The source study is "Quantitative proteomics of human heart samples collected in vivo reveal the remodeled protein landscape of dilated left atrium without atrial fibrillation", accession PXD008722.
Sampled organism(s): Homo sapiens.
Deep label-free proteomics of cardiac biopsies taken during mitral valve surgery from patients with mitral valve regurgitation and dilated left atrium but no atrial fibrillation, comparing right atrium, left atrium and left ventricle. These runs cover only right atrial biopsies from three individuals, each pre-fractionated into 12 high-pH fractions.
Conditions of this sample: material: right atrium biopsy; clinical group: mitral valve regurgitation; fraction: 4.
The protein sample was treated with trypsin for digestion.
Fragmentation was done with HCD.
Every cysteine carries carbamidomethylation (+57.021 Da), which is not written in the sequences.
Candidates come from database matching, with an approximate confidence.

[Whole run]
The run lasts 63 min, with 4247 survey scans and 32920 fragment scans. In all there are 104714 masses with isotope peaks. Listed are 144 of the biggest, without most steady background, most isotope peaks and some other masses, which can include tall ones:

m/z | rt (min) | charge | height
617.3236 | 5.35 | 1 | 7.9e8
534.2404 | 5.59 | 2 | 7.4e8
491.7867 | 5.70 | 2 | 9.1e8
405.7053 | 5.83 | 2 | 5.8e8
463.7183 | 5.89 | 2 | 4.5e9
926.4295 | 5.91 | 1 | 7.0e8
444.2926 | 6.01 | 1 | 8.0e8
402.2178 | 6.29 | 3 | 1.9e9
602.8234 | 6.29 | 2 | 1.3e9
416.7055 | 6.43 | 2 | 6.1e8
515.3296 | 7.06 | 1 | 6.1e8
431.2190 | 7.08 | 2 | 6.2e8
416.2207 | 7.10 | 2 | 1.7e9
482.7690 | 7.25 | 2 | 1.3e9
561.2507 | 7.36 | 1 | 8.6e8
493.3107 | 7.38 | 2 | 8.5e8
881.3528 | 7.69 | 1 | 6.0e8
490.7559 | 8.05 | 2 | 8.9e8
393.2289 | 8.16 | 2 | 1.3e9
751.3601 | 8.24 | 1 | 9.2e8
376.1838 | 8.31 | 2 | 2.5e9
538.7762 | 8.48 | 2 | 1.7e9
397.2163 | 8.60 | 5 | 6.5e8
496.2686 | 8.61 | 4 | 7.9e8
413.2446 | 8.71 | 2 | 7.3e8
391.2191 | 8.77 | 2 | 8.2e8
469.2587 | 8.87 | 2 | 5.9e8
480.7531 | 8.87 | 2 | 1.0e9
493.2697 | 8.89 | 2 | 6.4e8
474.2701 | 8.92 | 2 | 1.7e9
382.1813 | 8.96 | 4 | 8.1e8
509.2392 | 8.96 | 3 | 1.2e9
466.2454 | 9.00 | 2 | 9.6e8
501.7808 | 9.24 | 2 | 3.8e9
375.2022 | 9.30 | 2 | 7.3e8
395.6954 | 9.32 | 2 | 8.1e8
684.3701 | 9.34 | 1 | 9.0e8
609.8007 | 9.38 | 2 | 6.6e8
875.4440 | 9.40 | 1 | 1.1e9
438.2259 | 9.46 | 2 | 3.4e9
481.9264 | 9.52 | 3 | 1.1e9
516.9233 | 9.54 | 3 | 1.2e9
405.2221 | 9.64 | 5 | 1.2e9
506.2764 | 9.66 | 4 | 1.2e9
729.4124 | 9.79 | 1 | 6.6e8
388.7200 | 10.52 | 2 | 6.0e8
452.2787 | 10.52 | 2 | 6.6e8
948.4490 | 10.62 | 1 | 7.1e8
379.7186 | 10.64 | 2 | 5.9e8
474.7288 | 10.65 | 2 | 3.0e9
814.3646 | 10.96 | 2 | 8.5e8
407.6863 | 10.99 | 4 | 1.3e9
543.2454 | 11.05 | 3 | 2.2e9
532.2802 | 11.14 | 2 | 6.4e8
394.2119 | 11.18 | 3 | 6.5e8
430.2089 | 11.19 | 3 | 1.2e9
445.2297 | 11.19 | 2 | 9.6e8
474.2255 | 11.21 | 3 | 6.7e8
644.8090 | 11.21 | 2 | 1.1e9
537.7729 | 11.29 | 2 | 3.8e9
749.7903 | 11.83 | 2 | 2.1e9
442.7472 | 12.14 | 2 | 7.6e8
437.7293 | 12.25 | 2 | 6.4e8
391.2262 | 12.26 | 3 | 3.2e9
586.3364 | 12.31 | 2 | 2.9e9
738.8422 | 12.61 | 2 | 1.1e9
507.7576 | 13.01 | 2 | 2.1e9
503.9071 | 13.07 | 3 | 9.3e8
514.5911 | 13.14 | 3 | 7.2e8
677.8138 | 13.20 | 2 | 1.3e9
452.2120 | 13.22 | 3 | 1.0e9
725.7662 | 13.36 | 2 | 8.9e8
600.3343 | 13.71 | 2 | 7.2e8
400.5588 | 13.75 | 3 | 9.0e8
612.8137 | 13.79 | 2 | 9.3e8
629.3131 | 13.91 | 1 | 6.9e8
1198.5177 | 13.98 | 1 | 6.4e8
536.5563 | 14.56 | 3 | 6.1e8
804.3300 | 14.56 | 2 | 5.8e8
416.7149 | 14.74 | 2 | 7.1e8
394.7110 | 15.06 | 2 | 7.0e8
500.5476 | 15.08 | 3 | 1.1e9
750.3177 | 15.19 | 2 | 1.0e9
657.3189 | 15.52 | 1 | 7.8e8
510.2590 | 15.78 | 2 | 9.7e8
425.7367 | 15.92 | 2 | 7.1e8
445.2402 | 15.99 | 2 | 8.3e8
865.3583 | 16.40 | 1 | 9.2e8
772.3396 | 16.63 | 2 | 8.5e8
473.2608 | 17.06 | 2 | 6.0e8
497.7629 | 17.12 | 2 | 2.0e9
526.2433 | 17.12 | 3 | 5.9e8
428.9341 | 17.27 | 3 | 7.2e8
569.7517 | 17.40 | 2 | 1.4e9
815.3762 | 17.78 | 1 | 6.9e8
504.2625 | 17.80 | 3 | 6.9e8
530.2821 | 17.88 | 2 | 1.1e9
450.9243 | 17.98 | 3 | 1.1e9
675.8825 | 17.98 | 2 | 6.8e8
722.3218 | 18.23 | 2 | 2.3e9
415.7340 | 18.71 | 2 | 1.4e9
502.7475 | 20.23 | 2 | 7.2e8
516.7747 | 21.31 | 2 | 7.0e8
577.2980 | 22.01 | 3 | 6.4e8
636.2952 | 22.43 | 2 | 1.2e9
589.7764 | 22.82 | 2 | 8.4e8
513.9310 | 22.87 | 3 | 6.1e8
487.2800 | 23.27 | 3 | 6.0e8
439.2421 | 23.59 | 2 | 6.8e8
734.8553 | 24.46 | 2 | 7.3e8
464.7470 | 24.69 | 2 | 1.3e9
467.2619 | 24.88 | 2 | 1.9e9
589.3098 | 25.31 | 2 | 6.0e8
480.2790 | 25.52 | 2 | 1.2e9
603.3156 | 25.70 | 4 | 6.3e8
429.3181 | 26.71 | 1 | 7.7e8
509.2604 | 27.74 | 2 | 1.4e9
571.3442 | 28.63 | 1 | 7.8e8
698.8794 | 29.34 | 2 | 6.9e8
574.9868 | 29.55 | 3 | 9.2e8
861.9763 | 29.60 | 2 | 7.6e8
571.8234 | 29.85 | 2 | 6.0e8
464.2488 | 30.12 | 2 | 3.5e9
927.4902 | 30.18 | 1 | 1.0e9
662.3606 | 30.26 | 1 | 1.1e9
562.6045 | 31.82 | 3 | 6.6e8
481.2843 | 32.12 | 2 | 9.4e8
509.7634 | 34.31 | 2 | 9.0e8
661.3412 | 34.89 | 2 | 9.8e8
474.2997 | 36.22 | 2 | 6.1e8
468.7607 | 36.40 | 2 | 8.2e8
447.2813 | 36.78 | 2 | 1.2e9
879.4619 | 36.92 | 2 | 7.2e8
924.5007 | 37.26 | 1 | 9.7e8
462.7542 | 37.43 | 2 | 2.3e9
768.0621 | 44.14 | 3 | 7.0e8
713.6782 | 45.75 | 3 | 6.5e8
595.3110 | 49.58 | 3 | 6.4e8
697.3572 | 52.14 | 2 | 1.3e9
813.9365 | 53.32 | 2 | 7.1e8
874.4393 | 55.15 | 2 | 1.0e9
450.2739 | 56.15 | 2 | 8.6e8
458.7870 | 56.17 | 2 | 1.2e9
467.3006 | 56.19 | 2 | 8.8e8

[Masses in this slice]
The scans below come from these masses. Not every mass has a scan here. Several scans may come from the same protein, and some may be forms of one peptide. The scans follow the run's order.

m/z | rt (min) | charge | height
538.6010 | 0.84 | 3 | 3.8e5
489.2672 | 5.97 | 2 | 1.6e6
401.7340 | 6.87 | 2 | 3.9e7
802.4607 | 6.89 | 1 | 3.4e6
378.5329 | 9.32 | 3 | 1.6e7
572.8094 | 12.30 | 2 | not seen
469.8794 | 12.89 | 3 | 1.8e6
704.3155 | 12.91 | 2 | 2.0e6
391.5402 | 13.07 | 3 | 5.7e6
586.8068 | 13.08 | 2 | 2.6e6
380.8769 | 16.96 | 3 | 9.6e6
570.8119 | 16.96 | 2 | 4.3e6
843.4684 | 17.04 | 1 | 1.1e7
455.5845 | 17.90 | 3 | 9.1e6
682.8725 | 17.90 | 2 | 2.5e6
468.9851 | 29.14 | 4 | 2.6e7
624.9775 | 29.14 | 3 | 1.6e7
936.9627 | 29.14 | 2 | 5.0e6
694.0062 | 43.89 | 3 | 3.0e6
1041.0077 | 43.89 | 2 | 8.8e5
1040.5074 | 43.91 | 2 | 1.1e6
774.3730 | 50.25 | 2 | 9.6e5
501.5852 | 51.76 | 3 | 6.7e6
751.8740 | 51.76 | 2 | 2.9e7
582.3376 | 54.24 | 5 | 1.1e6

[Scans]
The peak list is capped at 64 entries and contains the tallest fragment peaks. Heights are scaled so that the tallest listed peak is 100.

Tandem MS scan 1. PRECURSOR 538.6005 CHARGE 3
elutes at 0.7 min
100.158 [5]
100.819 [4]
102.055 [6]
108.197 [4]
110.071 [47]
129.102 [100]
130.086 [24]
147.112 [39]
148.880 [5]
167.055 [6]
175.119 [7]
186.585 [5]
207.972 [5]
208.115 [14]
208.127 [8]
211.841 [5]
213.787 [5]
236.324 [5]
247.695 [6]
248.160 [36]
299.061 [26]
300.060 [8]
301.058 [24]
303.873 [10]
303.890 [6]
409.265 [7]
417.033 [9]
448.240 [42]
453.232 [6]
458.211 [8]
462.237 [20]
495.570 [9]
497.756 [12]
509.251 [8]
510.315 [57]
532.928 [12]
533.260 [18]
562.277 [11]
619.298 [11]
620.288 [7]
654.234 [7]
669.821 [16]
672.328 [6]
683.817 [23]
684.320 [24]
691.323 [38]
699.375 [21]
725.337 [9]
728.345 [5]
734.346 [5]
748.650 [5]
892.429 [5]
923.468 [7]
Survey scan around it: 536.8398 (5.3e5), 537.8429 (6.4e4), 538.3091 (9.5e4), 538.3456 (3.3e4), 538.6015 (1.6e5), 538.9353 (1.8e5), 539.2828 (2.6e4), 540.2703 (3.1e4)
Call: KVREGESHAENETK, very strong
Source protein: Caveolae-associated protein 2 (CAVIN2, O95810)
Fragment annotation:
  129.102 y1-H2O
  110.071 imm. H
  147.112 y1
  691.323 y6
  248.160 y2
  130.086 y1-NH3
  684.320 b12 2+ isotope
  683.817 b12 2+
  699.375 b6
  462.237 b8 2+
  533.260 p-NH3 3+ isotope
  532.928 p-NH3 3+
  497.756 b9 2+
  619.298 b11 2+
  562.277 b10 2+
  725.337 b13-H2O 2+
  458.211 y8 2+
  620.288 y5
  923.468 b8
  453.232 b8-H2O 2+
  102.055 imm. E
  734.346 b13 2+

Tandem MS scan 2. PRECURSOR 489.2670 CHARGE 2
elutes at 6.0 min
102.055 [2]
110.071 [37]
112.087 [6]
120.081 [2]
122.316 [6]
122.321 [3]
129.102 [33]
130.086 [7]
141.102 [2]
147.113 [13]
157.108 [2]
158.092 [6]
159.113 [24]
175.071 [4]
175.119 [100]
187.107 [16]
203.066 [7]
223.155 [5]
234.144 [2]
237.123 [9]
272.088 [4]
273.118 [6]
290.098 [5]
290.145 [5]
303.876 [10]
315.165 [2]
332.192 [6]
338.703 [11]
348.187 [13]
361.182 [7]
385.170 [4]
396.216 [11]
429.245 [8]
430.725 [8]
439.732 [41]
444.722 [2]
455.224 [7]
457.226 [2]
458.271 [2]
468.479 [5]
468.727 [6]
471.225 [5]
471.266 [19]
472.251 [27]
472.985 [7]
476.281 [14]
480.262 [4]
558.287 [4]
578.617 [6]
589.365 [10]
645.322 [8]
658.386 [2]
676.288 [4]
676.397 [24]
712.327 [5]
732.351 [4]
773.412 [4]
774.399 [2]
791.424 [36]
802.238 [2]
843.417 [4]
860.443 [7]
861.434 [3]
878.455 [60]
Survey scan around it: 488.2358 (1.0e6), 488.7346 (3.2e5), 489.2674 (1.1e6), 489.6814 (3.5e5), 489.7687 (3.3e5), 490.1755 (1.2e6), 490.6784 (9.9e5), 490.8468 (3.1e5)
Call: VSDSLKNSK, very strong
Source protein: Early endosome antigen 1 (EEA1, Q15075)
Fragment annotation:
  878.455 y8
  439.732 y8 2+
  791.424 y7
  129.102 y1-H2O
  676.397 y6
  159.113 a2
  187.107 b2
  476.281 y4
  348.187 y3
  147.113 y1
  396.216 y7 2+
  338.703 y6 2+
  589.365 y5
  430.725 y8-H2O 2+
  130.086 y1-NH3
  860.443 y8-H2O
  203.066 internal SD
  290.098 internal SDS
  773.412 y7-H2O
  480.262 p-H2O 2+
  175.071 internal SD-CO
  272.088 internal SDS-H2O
  861.434 y8-NH3
  658.386 y6-H2O
  774.399 y7-NH3
  234.144 y2
  458.271 y4-H2O

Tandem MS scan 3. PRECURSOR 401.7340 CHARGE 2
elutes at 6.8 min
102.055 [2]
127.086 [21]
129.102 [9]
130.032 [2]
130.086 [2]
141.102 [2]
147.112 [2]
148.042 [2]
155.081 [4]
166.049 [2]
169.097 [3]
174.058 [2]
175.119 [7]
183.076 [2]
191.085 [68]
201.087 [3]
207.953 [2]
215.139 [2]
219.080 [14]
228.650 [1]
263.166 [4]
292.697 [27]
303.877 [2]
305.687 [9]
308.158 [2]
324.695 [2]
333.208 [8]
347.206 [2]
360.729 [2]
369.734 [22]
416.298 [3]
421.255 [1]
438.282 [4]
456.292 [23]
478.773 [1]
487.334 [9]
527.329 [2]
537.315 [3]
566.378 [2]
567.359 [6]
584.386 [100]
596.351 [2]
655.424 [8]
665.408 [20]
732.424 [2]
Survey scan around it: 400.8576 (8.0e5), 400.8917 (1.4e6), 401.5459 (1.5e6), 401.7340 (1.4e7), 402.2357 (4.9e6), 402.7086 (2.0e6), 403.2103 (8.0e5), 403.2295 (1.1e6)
Call: M(ox)APALRK, very strong
Source protein: NADH dehydrogenase [ubiquinone] iron-sulfur protein 7, mitochondrial (NDUFS7, O75251)
Fragment annotation:
  584.386 y5
  191.085 a2
  292.697 y5 2+
  369.734 p-CH4SO 2+
  219.080 b2
  129.102 y1-H2O
  487.334 y4
  655.424 y6
  567.359 y5-NH3
  438.282 internal PALR
  155.081 b2-CH4SO
  416.298 y3
  169.097 internal AP
  147.112 y1
  130.086 y1-NH3
  141.102 internal AP-CO

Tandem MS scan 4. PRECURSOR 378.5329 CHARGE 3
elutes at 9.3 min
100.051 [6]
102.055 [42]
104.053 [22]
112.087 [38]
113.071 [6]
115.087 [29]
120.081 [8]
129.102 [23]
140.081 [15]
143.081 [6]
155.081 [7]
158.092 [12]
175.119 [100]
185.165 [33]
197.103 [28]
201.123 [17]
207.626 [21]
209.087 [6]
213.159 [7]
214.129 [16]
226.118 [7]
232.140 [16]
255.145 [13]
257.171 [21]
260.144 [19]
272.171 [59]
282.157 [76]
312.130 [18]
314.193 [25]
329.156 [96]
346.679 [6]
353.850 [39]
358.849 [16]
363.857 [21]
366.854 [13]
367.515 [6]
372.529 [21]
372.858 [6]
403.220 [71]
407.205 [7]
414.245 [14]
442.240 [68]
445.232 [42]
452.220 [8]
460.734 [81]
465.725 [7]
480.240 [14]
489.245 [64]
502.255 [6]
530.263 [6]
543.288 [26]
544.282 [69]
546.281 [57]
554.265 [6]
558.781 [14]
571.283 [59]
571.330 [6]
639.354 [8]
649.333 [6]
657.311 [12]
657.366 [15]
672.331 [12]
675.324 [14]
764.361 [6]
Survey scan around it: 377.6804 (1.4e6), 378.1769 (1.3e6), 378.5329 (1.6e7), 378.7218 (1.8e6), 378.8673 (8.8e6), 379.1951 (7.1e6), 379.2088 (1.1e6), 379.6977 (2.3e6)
Call: GRDLETMRR, very strong
Source protein: Importin subunit alpha-3 (KPNA4, O00629)
Fragment annotation:
  175.119 y1
  329.156 b3
  460.734 y7 2+
  282.157 y4 2+
  403.220 y6 2+
  442.240 b4
  571.283 b5
  546.281 y4-NH3
  102.055 imm. E
  445.232 y3-NH3
  112.087 imm. R-NH3
  197.103 b2-NH3
  543.288 a5
  314.193 y2-NH3
  104.053 imm. M
  372.529 p-H2O 3+
  312.130 b3-NH3
  214.129 b2
  414.245 a4
  675.324 y5-NH3
  480.240 b8 2+
  672.331 b6
  158.092 y1-NH3
  452.220 y7-NH3 2+
  372.858 p-NH3 3+
  346.679 y5 2+

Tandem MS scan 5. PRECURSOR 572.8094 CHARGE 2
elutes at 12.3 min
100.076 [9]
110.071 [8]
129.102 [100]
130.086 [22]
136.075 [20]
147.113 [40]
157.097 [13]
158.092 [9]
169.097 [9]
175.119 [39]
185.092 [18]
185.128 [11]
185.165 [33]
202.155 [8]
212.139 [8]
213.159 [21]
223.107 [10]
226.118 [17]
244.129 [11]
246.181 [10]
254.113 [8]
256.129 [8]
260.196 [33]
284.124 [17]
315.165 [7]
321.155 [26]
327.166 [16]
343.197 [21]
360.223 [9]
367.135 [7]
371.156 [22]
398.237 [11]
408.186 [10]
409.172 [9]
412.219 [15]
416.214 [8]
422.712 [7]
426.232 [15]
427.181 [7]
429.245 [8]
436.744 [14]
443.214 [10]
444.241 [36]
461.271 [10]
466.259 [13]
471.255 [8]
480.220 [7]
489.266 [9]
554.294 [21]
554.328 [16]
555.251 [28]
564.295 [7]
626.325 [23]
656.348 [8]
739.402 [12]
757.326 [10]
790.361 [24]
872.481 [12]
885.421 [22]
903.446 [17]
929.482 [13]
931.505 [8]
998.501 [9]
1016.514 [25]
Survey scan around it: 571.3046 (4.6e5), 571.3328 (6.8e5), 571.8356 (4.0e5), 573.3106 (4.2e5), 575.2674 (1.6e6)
Call: KSW(kyn)LHNDLK, strong
Source protein: NADH-ubiquinone oxidoreductase 75 kDa subunit, mitochondrial (NDUFS1, P28331)
Fragment annotation:
  129.102 y1-H2O
  147.113 y1
  260.196 y2
  1016.514 y8
  626.325 y5
  885.421 b7
  130.086 y1-NH3
  929.482 y7
  739.402 y6
  443.214 b7 2+
  998.501 b8
  489.266 y4
  110.071 imm. H
  656.348 b5
  471.255 y4-H2O
  367.135 internal HND
  480.220 internal LHND
  564.295 p-NH3 2+

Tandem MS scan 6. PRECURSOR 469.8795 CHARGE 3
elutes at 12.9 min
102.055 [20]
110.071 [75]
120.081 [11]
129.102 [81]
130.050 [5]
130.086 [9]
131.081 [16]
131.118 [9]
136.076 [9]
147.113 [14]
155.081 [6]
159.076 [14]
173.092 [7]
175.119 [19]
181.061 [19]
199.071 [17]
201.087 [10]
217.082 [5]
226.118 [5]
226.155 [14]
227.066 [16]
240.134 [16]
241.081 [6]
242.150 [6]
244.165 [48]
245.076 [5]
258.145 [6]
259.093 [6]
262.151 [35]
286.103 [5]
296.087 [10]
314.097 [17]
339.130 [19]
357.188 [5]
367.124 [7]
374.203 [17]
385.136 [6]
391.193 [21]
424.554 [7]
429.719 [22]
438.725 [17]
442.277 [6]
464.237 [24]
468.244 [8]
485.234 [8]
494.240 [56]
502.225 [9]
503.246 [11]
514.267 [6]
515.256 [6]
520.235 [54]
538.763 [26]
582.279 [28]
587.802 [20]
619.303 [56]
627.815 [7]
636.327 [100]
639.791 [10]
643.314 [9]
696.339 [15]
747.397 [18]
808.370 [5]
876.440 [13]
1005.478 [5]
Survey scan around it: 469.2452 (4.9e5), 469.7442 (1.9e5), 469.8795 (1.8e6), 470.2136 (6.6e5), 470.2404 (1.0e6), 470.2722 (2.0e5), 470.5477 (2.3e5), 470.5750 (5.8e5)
Call: EDSAEEKVEESR, very strong
Source protein: Caveolae-associated protein 2 (CAVIN2, O95810)
Fragment annotation:
  494.240 y8-H2O 2+
  619.303 y5
  520.235 y4
  262.151 y2
  582.279 y10 2+
  538.763 y9 2+
  429.719 y7-H2O 2+
  391.193 y3
  102.055 a1
  175.119 y1
  747.397 y6
  314.097 b3-H2O
  374.203 y6 2+
  438.725 y7 2+
  131.081 internal SA-CO
  227.066 b2-H2O
  240.134 internal EK-H2O
  159.076 internal SA
  876.440 y7
  503.246 y8 2+
  201.087 internal AE
  639.791 y11 2+
  502.225 y4-H2O
  173.092 internal AE-CO
  385.136 b4-H2O
  241.081 internal EE-H2O
  259.093 internal EE
  258.145 internal EK
  217.082 a2
  245.076 b2
  1005.478 y8

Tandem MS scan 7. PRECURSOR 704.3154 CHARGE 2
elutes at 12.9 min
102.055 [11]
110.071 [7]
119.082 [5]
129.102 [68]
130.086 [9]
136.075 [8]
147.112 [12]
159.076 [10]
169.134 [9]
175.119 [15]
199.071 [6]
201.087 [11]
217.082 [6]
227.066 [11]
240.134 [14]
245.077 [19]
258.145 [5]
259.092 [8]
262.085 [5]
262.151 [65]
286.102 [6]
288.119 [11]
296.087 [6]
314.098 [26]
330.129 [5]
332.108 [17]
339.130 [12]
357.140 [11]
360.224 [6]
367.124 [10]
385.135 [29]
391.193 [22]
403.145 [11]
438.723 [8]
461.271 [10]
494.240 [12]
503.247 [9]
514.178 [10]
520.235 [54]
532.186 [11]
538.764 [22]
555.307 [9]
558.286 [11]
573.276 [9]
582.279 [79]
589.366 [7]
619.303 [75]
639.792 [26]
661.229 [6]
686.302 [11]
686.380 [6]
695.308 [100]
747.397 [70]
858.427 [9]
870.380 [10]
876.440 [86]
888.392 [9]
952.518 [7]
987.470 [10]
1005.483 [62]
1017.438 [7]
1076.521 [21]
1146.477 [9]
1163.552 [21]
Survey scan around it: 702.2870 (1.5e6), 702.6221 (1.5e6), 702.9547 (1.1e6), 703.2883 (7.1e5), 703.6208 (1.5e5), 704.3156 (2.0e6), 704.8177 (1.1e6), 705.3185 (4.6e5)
Same neutral mass as scan 6, in a different charge state and at about the same time. Recurring here: scan 6's y6, y7, y7 2+, y8, y8 2+, y9 2+, y10 2+ and y11 2+.
Call: EDSAEEKVEESR, very strong
Source protein: Caveolae-associated protein 2 (CAVIN2, O95810)
Fragment annotation:
  695.308 p-H2O 2+
  876.440 y7
  582.279 y10 2+
  619.303 y5
  747.397 y6
  262.151 y2
  1005.483 y8
  520.235 y4
  385.135 b4-H2O
  314.098 b3-H2O
  639.792 y11 2+
  391.193 y3
  538.764 y9 2+
  1163.552 y10
  1076.521 y9
  245.077 b2
  332.108 b3
  175.119 y1
  240.134 internal EK-H2O
  494.240 y8-H2O 2+
  532.186 b5
  288.119 internal SAE
  403.145 b4
  102.055 a1
  227.066 b2-H2O
  201.087 internal AE
  514.178 b5-H2O
  870.380 b8-H2O
  159.076 internal SA
  987.470 y8-H2O
  1146.477 b10
  888.392 b8
  573.276 y10-H2O 2+
  503.247 y8 2+
  858.427 y7-H2O
  438.723 y7 2+
  259.092 internal EE
  1017.438 b9
  217.082 a2
  661.229 b6
  330.129 internal AEE
  258.145 internal EK

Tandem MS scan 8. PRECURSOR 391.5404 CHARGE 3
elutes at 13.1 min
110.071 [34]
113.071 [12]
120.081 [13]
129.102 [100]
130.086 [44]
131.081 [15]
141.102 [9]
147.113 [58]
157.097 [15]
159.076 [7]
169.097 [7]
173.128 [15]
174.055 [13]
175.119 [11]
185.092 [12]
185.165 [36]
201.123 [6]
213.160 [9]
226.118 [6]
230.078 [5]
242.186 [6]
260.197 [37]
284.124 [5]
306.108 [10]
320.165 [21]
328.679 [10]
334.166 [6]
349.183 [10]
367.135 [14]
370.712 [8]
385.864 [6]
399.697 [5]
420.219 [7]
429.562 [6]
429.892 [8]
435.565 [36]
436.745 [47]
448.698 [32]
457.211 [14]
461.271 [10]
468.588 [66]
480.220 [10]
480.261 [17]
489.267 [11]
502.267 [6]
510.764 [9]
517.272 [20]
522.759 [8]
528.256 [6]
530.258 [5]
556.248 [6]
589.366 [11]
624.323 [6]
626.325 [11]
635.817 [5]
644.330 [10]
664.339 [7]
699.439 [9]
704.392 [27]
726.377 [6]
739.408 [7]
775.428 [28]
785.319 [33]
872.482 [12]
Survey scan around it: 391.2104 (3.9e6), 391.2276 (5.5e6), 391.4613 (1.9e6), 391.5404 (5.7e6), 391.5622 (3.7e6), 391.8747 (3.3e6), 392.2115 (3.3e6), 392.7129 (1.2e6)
Against scan 5, the neutral mass is about 28.00 Da heavier. Recurring here: scan 5's y1, y2, y4, y5 and y6. Moved by the same mass, divided by the ion's charge: scan 5's b7 2+ to 457.211.
Call: KSW(diox)LHNDLK, strong
Source protein: NADH-ubiquinone oxidoreductase 75 kDa subunit, mitochondrial (NDUFS1, P28331)
Fragment annotation:
  129.102 y1-H2O
  147.113 y1
  130.086 y1-NH3
  260.197 y2
  110.071 imm. H
  448.698 b7-NH3 2+
  367.135 internal HND
  457.211 b7 2+
  626.325 y5
  489.267 y4
  480.220 internal LHND
  522.759 y8 2+
  739.408 y6
  385.864 p-NH3 3+
  556.248 internal SW(diox)LH
  242.186 y2-H2O
  334.166 b5-NH3 2+
  530.258 b4-NH3
  399.697 b6 2+

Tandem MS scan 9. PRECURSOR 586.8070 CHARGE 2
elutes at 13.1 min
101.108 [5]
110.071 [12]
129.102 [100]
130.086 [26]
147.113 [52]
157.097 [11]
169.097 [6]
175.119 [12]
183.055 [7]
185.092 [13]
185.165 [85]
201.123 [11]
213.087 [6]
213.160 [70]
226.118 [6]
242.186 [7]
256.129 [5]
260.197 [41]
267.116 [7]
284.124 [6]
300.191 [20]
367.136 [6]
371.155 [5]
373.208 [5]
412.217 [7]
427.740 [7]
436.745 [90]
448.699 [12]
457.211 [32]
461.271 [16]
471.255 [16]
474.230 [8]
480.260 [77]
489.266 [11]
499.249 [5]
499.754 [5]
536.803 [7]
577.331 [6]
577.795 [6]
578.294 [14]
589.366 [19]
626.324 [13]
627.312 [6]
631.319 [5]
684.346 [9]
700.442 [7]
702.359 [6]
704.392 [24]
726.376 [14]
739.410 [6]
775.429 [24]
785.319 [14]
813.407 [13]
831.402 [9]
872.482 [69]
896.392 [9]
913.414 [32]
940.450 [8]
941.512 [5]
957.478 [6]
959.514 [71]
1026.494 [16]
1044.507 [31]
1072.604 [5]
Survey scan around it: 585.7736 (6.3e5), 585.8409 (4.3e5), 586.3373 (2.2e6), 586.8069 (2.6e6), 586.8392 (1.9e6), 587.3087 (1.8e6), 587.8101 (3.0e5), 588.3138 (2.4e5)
Same neutral mass as scan 8, at another charge and at about the same time. The peaks in common include that scan's b7 2+, y1, y2, y4, y5 and y6.
Call: KSW(diox)LHNDLK, strong
Source protein: NADH-ubiquinone oxidoreductase 75 kDa subunit, mitochondrial (NDUFS1, P28331)
Fragment annotation:
  129.102 y1-H2O
  147.113 y1
  260.197 y2
  913.414 b7
  457.211 b7 2+
  1044.507 y8
  130.086 y1-NH3
  471.255 y4-H2O
  1026.494 b8
  578.294 p-NH3 2+
  626.324 y5
  448.699 b7-NH3 2+
  110.071 imm. H
  489.266 y4
  684.346 b5
  896.392 b7-NH3
  940.450 y7-NH3
  242.186 y2-H2O
  367.136 internal HND
  739.410 y6
  577.795 p-H2O 2+
  957.478 y7
  101.108 a1

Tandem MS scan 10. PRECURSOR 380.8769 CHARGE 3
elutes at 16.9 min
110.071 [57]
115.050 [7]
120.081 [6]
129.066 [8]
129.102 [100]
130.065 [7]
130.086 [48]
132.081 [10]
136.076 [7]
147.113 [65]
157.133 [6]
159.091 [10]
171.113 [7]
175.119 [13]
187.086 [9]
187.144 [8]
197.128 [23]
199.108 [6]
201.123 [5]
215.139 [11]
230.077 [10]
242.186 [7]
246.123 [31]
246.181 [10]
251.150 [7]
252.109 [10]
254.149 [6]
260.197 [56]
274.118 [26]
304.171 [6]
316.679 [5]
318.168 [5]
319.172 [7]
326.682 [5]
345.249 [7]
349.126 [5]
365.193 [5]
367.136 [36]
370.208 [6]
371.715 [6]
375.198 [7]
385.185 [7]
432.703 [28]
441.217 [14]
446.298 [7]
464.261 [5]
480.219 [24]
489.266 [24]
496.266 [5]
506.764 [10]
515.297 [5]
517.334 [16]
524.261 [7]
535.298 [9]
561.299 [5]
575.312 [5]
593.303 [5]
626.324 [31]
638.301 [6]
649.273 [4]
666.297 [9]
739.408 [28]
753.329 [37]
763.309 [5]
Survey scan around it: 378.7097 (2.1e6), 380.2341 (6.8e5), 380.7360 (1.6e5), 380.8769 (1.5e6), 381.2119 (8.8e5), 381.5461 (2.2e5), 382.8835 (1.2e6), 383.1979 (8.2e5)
Against scan 5, this peptide measures about 4.00 Da lighter. Recurring here: that scan's y1, y2, y4, y5 and y6. Moved by the same mass, divided by the ion's charge: that scan's b7 2+ to 441.217.
Call: KSWLHNDLK, very strong
Source protein: NADH-ubiquinone oxidoreductase 75 kDa subunit, mitochondrial (NDUFS1, P28331)
Fragment annotation:
  129.102 y1-H2O
  147.113 y1
  110.071 imm. H
  260.197 y2
  130.086 y1-NH3
  367.136 internal HND
  246.123 internal SW-CO
  626.324 y5
  739.408 y6
  432.703 b7-NH3 2+
  274.118 internal SW
  480.219 internal LHND
  489.266 y4
  441.217 b7 2+
  159.091 imm. W
  506.764 y8 2+
  252.109 internal HN
  230.077 internal ND
  242.186 y2-H2O
  251.150 internal LH
  375.198 p-NH3 3+
  524.261 internal SWLH
  385.185 b3-NH3
  199.108 b2-NH3
  370.208 y6 2+
  515.297 b4
  365.193 internal LHN
  318.168 b5-NH3 2+
  326.682 b5 2+

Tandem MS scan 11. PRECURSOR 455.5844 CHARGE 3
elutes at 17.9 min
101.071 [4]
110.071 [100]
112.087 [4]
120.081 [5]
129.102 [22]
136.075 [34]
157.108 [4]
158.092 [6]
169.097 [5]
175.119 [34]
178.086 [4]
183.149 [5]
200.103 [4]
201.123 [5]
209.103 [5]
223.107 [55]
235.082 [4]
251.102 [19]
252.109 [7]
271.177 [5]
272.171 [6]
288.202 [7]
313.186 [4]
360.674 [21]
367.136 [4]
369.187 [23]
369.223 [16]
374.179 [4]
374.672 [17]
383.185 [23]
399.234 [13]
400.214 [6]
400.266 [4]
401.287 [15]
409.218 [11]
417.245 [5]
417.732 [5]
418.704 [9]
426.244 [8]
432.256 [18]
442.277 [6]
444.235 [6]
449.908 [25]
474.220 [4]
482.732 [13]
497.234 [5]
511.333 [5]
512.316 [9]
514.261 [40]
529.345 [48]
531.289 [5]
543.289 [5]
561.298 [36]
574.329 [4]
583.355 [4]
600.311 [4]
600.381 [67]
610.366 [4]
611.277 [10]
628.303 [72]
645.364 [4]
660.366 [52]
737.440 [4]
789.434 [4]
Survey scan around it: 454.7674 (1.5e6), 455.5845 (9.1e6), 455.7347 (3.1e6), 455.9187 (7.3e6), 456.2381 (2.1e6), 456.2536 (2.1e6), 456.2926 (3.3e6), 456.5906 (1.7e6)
Call: RLEN(deam)NHAQLLR, very strong
Source protein: Caveolae-associated protein 2 (CAVIN2, O95810)
Fragment annotation:
  110.071 imm. H
  628.303 b5
  600.381 y5
  529.345 y4
  514.261 b4
  175.119 y1
  449.908 p-NH3 3+
  383.185 b6 2+
  374.672 b6-NH3 2+
  369.223 y6 2+
  401.287 y3
  482.732 b8 2+
  399.234 b3
  611.277 b5-NH3
  512.316 y4-NH3
  418.704 b7 2+
  426.244 y7 2+
  252.109 internal NH
  288.202 y2
  158.092 y1-NH3
  497.234 b4-NH3
  271.177 y2-NH3
  417.732 y7-NH3 2+
  511.333 y4-H2O
  209.103 internal HA
  737.440 y6
  474.220 b8-NH3 2+
  157.108 y1-H2O
  101.071 imm. Q
  200.103 internal AQ
  374.179 b6-H2O 2+
  367.136 internal N(deam)NH
  313.186 internal AQL
  112.087 imm. R-NH3
  583.355 y5-NH3
  600.311 a5

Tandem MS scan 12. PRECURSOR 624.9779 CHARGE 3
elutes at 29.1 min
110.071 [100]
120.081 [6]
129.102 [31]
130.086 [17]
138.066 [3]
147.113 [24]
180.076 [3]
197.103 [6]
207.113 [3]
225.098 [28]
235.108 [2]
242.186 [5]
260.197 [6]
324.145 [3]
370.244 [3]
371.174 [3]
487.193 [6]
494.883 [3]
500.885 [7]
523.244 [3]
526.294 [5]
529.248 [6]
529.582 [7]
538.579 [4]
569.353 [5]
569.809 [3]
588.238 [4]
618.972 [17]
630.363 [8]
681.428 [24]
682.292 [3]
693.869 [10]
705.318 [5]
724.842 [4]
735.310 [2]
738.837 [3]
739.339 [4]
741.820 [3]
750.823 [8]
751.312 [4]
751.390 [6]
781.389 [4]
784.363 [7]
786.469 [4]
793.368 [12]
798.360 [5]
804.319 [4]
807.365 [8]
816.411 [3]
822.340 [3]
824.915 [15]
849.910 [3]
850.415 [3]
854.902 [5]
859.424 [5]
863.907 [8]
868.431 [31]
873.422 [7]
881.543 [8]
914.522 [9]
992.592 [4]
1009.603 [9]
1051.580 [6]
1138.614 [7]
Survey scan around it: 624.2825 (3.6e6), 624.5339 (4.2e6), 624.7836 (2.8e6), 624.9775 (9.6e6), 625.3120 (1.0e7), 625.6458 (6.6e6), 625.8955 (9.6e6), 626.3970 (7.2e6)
Call: HSFDTFSHQRPCLLK, very strong
Source protein: Aldehyde dehydrogenase family 3 member A2 (ALDH3A2, P51648)
Fragment annotation:
  110.071 imm. H
  868.431 y14 2+
  129.102 y1-H2O
  225.098 b2
  147.113 y1
  130.086 y1-NH3
  618.972 p-H2O 3+
  824.915 y13 2+
  693.869 y11 2+
  914.522 y7
  750.823 b12 2+
  807.365 b13 2+
  630.363 y5
  863.907 b14 2+
  1138.614 y9
  260.197 y2
  487.193 b4
  120.081 imm. F
  197.103 a2
  1051.580 y8
  242.186 y2-H2O
  798.360 b13-H2O 2+
  859.424 y14-H2O 2+
  854.902 b14-H2O 2+
  526.294 y8 2+
  786.469 y6
  588.238 b5
  207.113 internal SF-CO
  569.809 y9 2+
  822.340 b7
  741.820 b12-H2O 2+
  371.174 internal PCL
  735.310 b6
  235.108 internal SF

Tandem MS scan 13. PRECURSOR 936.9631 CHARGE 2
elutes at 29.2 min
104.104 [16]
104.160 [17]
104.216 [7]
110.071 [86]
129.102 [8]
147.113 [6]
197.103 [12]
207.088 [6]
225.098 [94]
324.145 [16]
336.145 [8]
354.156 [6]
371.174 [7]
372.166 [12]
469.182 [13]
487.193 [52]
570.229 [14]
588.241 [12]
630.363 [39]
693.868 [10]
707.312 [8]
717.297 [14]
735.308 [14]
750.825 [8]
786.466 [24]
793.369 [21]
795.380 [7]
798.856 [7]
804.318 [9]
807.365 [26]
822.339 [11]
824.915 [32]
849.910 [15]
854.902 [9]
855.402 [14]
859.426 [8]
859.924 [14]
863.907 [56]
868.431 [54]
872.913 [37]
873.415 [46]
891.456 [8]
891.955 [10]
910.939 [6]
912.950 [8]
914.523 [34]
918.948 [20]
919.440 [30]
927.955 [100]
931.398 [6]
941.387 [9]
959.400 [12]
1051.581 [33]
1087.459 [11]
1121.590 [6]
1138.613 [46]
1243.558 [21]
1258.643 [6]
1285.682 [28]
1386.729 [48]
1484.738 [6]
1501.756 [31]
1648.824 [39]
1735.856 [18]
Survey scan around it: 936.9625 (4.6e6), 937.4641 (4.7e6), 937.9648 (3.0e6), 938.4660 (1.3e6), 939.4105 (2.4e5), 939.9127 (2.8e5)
Same neutral mass as scan 12, in a different charge state and at about the same time. Recurring here: scan 12's y5, y6, y7, y8, y9, y11 2+, y13 2+ and y14 2+.
Call: HSFDTFSHQRPCLLK, very strong
Source protein: Aldehyde dehydrogenase family 3 member A2 (ALDH3A2, P51648)
Fragment annotation:
  927.955 p-H2O 2+
  225.098 b2
  110.071 imm. H
  863.907 b14 2+
  868.431 y14 2+
  487.193 b4
  1386.729 y11
  1138.613 y9
  630.363 y5
  1648.824 y13
  914.523 y7
  1051.581 y8
  824.915 y13 2+
  1501.756 y12
  1285.682 y10
  807.365 b13 2+
  786.466 y6
  1243.558 b10
  1735.856 y14
  570.229 b5-H2O
  735.308 b6
  855.402 b14-NH3 2+
  859.924 y14-NH3 2+
  717.297 b6-H2O
  469.182 b4-H2O
  588.241 b5
  197.103 a2
  372.166 b3
  959.400 b8
  822.339 b7
  1087.459 b9
  693.868 y11 2+
  854.902 b14-H2O 2+
  941.387 b8-H2O
  129.102 y1-H2O
  707.312 a6
  859.426 y14-H2O 2+
  750.825 b12 2+
  798.856 b13-NH3 2+
  371.174 internal PCL
  1484.738 y12-NH3
  1121.590 y9-NH3
  354.156 b3-H2O
  931.398 a8
  207.088 b2-H2O
  147.113 y1

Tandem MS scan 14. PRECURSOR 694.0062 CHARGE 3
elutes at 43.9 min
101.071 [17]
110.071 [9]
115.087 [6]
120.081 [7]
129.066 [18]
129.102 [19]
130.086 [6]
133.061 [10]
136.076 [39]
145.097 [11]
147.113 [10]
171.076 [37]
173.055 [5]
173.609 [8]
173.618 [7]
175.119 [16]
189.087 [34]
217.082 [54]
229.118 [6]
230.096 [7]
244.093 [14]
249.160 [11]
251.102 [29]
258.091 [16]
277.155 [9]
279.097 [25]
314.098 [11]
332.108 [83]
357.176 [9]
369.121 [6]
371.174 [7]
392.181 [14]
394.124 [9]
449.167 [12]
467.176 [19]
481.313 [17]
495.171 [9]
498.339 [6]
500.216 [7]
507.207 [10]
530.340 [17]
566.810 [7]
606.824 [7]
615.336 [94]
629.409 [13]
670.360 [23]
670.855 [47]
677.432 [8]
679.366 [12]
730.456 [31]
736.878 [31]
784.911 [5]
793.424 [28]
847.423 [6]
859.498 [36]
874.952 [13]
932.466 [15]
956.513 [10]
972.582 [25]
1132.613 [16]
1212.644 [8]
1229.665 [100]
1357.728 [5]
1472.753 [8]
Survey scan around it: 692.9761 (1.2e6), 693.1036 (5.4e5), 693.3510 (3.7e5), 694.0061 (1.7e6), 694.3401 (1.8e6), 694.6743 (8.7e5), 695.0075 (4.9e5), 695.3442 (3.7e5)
Call: TDDYLDQPCLETVNRIK, very strong
Source protein: Rab GDP dissociation inhibitor alpha (GDI1, P31150)
Fragment annotation:
  1229.665 y10
  615.336 y10 2+
  332.108 b3
  217.082 b2
  670.855 y11-NH3 2+
  136.076 imm. Y
  859.498 y7
  189.087 a2
  736.878 y12 2+
  730.456 y6
  251.102 internal DY-CO
  793.424 y13 2+
  972.582 y8
  279.097 internal DY
  670.360 y11-H2O 2+
  129.102 y1-H2O
  467.176 a4
  101.071 imm. Q
  530.340 y4
  1132.613 y9
  258.091 internal PC
  932.466 y15 2+
  392.181 internal DYL
  244.093 internal DQ
  874.952 y14 2+
  629.409 y5
  679.366 y11 2+
  249.160 internal YL-CO
  314.098 b3-H2O
  147.113 y1
  507.207 internal DDYL
  394.124 internal DDY
  495.171 b4
  357.176 internal LDQ
  277.155 internal YL
  1212.644 y10-NH3
  1472.753 y12
  230.096 internal PC-CO
  566.810 y9 2+
  606.824 y10-NH3 2+
  371.174 internal PCL
  500.216 internal PCLE
  130.086 y1-NH3
  229.118 internal LD
  1357.728 y11
  784.911 y13-NH3 2+

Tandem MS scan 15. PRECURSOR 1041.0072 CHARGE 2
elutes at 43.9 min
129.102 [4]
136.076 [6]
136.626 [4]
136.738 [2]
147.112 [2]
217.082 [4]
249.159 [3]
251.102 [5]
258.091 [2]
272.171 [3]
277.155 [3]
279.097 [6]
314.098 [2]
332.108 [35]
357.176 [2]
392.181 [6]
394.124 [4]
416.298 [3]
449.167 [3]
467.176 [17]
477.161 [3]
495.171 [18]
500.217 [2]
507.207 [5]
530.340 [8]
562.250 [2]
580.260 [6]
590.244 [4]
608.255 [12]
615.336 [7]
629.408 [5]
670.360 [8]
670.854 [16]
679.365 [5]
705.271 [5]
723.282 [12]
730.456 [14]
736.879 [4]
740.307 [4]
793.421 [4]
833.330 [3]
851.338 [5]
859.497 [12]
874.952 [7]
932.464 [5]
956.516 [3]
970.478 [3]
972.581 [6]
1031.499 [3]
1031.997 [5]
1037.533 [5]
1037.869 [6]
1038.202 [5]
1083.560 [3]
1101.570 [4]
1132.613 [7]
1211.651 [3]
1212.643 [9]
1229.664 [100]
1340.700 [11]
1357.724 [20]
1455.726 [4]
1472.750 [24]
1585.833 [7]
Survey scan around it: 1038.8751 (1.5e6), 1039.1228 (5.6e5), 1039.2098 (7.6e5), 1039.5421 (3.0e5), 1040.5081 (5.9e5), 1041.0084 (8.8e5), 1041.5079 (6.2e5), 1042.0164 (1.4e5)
Call: TDDYLDQPCLETVNRIK selected as M+1, very strong
Source protein: Rab GDP dissociation inhibitor alpha (GDI1, P31150)
Fragment annotation:
  1229.664 y10
  332.108 b3
  1472.750 y12
  1357.724 y11
  495.171 b4
  467.176 a4
  670.854 y11-NH3 2+
  730.456 y6
  723.282 b6
  859.497 y7
  608.255 b5
  1340.700 y11-NH3
  1212.643 y10-NH3
  530.340 y4
  670.360 y11-H2O 2+
  1132.613 y9
  874.952 y14 2+
  615.336 y10 2+
  1585.833 y13
  580.260 a5
  972.581 y8
  136.076 imm. Y
  279.097 internal DY
  392.181 internal DYL
  851.338 b7
  1031.997 p-NH3 2+
  507.207 internal DDYL
  629.408 y5
  705.271 b6-H2O
  932.464 y15 2+
  251.102 internal DY-CO
  679.365 y11 2+
  217.082 b2
  793.421 y13 2+
  736.879 y12 2+
  1455.726 y12-NH3
  590.244 b5-H2O
  129.102 y1-H2O
  394.124 internal DDY
  833.330 b7-H2O
  277.155 internal YL
  1211.651 y10-H2O
  1031.499 p-H2O 2+
  249.159 internal YL-CO
  416.298 y3
  477.161 b4-H2O
  500.217 internal PCLE
  314.098 b3-H2O
  147.112 y1
  357.176 internal LDQ
  258.091 internal PC

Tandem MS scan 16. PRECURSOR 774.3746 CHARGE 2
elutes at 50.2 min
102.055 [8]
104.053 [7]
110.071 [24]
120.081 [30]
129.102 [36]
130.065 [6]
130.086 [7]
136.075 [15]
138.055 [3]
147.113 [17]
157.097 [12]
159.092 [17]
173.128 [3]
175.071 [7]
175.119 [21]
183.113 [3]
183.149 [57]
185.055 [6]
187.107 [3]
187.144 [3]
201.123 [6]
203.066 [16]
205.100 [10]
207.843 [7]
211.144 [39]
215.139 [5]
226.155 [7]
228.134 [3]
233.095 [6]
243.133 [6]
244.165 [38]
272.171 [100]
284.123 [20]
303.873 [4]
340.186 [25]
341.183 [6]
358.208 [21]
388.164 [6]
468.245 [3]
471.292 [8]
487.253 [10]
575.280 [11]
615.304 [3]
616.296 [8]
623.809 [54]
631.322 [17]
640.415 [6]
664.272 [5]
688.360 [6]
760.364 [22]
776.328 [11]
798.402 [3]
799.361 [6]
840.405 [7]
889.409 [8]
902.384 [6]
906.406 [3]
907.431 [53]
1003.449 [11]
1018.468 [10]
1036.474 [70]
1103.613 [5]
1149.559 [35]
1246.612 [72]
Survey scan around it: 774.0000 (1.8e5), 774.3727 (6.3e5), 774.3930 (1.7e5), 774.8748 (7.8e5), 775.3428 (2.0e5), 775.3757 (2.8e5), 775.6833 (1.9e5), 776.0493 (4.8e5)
Call: DSVPLEFECINPK, very strong
Source protein: Copine-2 (CPNE2, Q96FN4)
Fragment annotation:
  1246.612 y10
  1036.474 y8
  183.149 internal PL-CO
  623.809 y10 2+
  907.431 y7
  211.144 internal PL
  244.165 y2
  129.102 y1-H2O
  1149.559 y9
  120.081 imm. F
  340.186 internal PLE
  760.364 y6
  358.208 y3
  284.123 b3-H2O
  147.113 y1
  631.322 y5
  203.066 b2
  575.280 y9 2+
  776.328 internal PLEFEC
  1018.468 y8-H2O
  487.253 internal PLEF
  616.296 internal PLEFE
  471.292 y4
  102.055 imm. E
  226.155 y2-H2O
  175.071 a2
  130.086 y1-NH3
  185.055 b2-H2O
  243.133 internal LE
  341.183 y3-NH3
  388.164 internal CIN
  215.139 internal LE-CO
  187.107 internal SV
  228.134 internal IN

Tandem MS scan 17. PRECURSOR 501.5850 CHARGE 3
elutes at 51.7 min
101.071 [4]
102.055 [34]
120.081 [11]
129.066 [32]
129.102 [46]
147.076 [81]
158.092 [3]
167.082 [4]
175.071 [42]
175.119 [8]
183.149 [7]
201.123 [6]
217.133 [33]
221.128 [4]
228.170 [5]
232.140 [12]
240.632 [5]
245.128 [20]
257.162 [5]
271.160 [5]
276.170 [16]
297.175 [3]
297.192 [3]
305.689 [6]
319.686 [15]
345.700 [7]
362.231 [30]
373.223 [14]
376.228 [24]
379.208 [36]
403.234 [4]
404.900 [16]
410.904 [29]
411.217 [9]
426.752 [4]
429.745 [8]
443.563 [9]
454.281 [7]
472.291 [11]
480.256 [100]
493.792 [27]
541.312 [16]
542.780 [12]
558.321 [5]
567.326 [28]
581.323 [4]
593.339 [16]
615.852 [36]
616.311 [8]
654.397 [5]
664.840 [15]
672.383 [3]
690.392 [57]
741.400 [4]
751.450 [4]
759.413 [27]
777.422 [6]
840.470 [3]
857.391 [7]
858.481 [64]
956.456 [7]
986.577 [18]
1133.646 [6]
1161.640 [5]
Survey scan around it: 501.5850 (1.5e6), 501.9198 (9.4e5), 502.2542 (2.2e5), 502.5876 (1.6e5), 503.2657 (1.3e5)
Call: SSPFKVS(ph)PLTFGR, very strong
Source protein: Caveolae-associated protein 2 (CAVIN2, O95810)
Fragment annotation:
  480.256 y4
  147.076 a2
  858.481 y8-H3PO4
  690.392 y6
  175.071 b2
  615.852 y11-H3PO4 2+
  379.208 y3
  217.133 internal PF-CO
  567.326 y10-H3PO4 2+
  759.413 y7-H3PO4
  493.792 y9-H3PO4 2+
  245.128 internal PF
  986.577 y9-H3PO4
  593.339 y5
  276.170 internal FK
  664.840 y11 2+
  373.223 internal PFK
  232.140 y2
  542.780 y9 2+
  120.081 imm. F
  472.291 internal PFKV
  443.563 y11 3+
  616.311 y10 2+
  175.119 y1
  429.745 y8-H3PO4 2+
  857.391 y7
  345.700 y6 2+
  956.456 y8
  1133.646 y10-H3PO4
  228.170 internal KV
  240.632 y4 2+
  158.092 y1-NH3
  672.383 y6-H2O
  297.175 y5 2+

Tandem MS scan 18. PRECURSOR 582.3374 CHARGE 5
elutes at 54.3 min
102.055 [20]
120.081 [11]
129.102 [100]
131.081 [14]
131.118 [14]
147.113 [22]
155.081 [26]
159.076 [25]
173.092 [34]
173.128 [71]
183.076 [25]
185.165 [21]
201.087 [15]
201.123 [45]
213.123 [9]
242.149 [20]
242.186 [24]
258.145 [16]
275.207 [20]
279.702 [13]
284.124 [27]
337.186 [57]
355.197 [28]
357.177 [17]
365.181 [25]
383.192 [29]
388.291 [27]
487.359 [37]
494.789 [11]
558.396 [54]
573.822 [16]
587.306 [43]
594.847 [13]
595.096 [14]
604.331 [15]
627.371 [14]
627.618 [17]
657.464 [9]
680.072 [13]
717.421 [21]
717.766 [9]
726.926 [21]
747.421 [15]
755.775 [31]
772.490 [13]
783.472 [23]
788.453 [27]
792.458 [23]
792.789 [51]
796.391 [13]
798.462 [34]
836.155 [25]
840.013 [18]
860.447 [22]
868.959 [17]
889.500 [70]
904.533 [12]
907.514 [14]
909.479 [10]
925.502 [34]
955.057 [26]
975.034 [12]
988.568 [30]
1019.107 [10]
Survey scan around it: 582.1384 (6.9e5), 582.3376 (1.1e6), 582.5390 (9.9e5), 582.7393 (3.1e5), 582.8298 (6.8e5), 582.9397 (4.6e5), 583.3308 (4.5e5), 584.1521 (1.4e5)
Call: EATVIQDLKTELLQRPGIEDVAVLKK selected as M+1, very strong
Source protein: Early endosome antigen 1 (EEA1, Q15075)
Fragment annotation:
  129.102 y1-H2O
  558.396 y5
  487.359 y4
  173.092 a2
  798.462 y21 3+
  755.775 y20 3+
  383.192 b4-H2O
  284.124 b3-H2O
  388.291 y3
  955.057 y17 2+
  183.076 b2-H2O
  836.155 y22 3+
  783.472 y14 2+
  147.113 y1
  726.926 y13 2+
  275.207 y2
  102.055 a1
  840.013 y15 2+
  357.177 internal IQD
  201.087 b2
  772.490 y7
  279.702 y5 2+
  904.533 y16 2+
  1019.107 y18 2+
  657.464 y6

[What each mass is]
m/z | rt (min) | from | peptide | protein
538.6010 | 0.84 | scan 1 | KVREGESHAENETK | CAVIN2
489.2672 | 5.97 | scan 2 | VSDSLKNSK | EEA1
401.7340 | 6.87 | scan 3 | M(ox)APALRK | NDUFS7
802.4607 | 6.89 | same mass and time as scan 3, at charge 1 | M(ox)APALRK | NDUFS7
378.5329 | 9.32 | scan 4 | GRDLETMRR | KPNA4
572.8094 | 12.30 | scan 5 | KSW(kyn)LHNDLK | NDUFS1
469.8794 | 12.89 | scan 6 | EDSAEEKVEESR | CAVIN2
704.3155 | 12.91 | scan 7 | EDSAEEKVEESR | CAVIN2
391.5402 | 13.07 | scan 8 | KSW(diox)LHNDLK | NDUFS1
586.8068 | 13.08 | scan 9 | KSW(diox)LHNDLK | NDUFS1
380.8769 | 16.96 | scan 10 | KSWLHNDLK | NDUFS1
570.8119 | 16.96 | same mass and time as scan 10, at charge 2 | KSWLHNDLK | NDUFS1
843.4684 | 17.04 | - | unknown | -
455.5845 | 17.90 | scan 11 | RLEN(deam)NHAQLLR | CAVIN2
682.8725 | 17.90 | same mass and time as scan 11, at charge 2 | RLEN(deam)NHAQLLR | CAVIN2
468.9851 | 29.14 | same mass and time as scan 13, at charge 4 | HSFDTFSHQRPCLLK | ALDH3A2
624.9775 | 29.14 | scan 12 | HSFDTFSHQRPCLLK | ALDH3A2
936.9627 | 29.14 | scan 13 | HSFDTFSHQRPCLLK | ALDH3A2
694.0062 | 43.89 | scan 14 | TDDYLDQPCLETVNRIK | GDI1
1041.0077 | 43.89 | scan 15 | TDDYLDQPCLETVNRIK selected as M+1 | GDI1
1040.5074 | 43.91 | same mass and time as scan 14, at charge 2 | TDDYLDQPCLETVNRIK | GDI1
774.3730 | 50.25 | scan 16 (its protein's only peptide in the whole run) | DSVPLEFECINPK | CPNE2 (rests on one peptide)
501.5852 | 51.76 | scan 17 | SSPFKVS(ph)PLTFGR | CAVIN2
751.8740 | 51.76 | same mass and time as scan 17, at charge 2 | SSPFKVS(ph)PLTFGR | CAVIN2
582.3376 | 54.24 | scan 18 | EATVIQDLKTELLQRPGIEDVAVLKK selected as M+1 | EEA1

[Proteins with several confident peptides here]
- Scans 1, 6, 7, 11 and 17: 4 peptides of Caveolae-associated protein 2 (CAVIN2, O95810). These scans cover residues 141-151, 216-227, 287-299 and 301-314 of its 425 residues.
- Scans 2 and 18: 2 peptides of Early endosome antigen 1 (EEA1, Q15075). These scans cover residues 203-228 and 865-873 of its 1411 residues.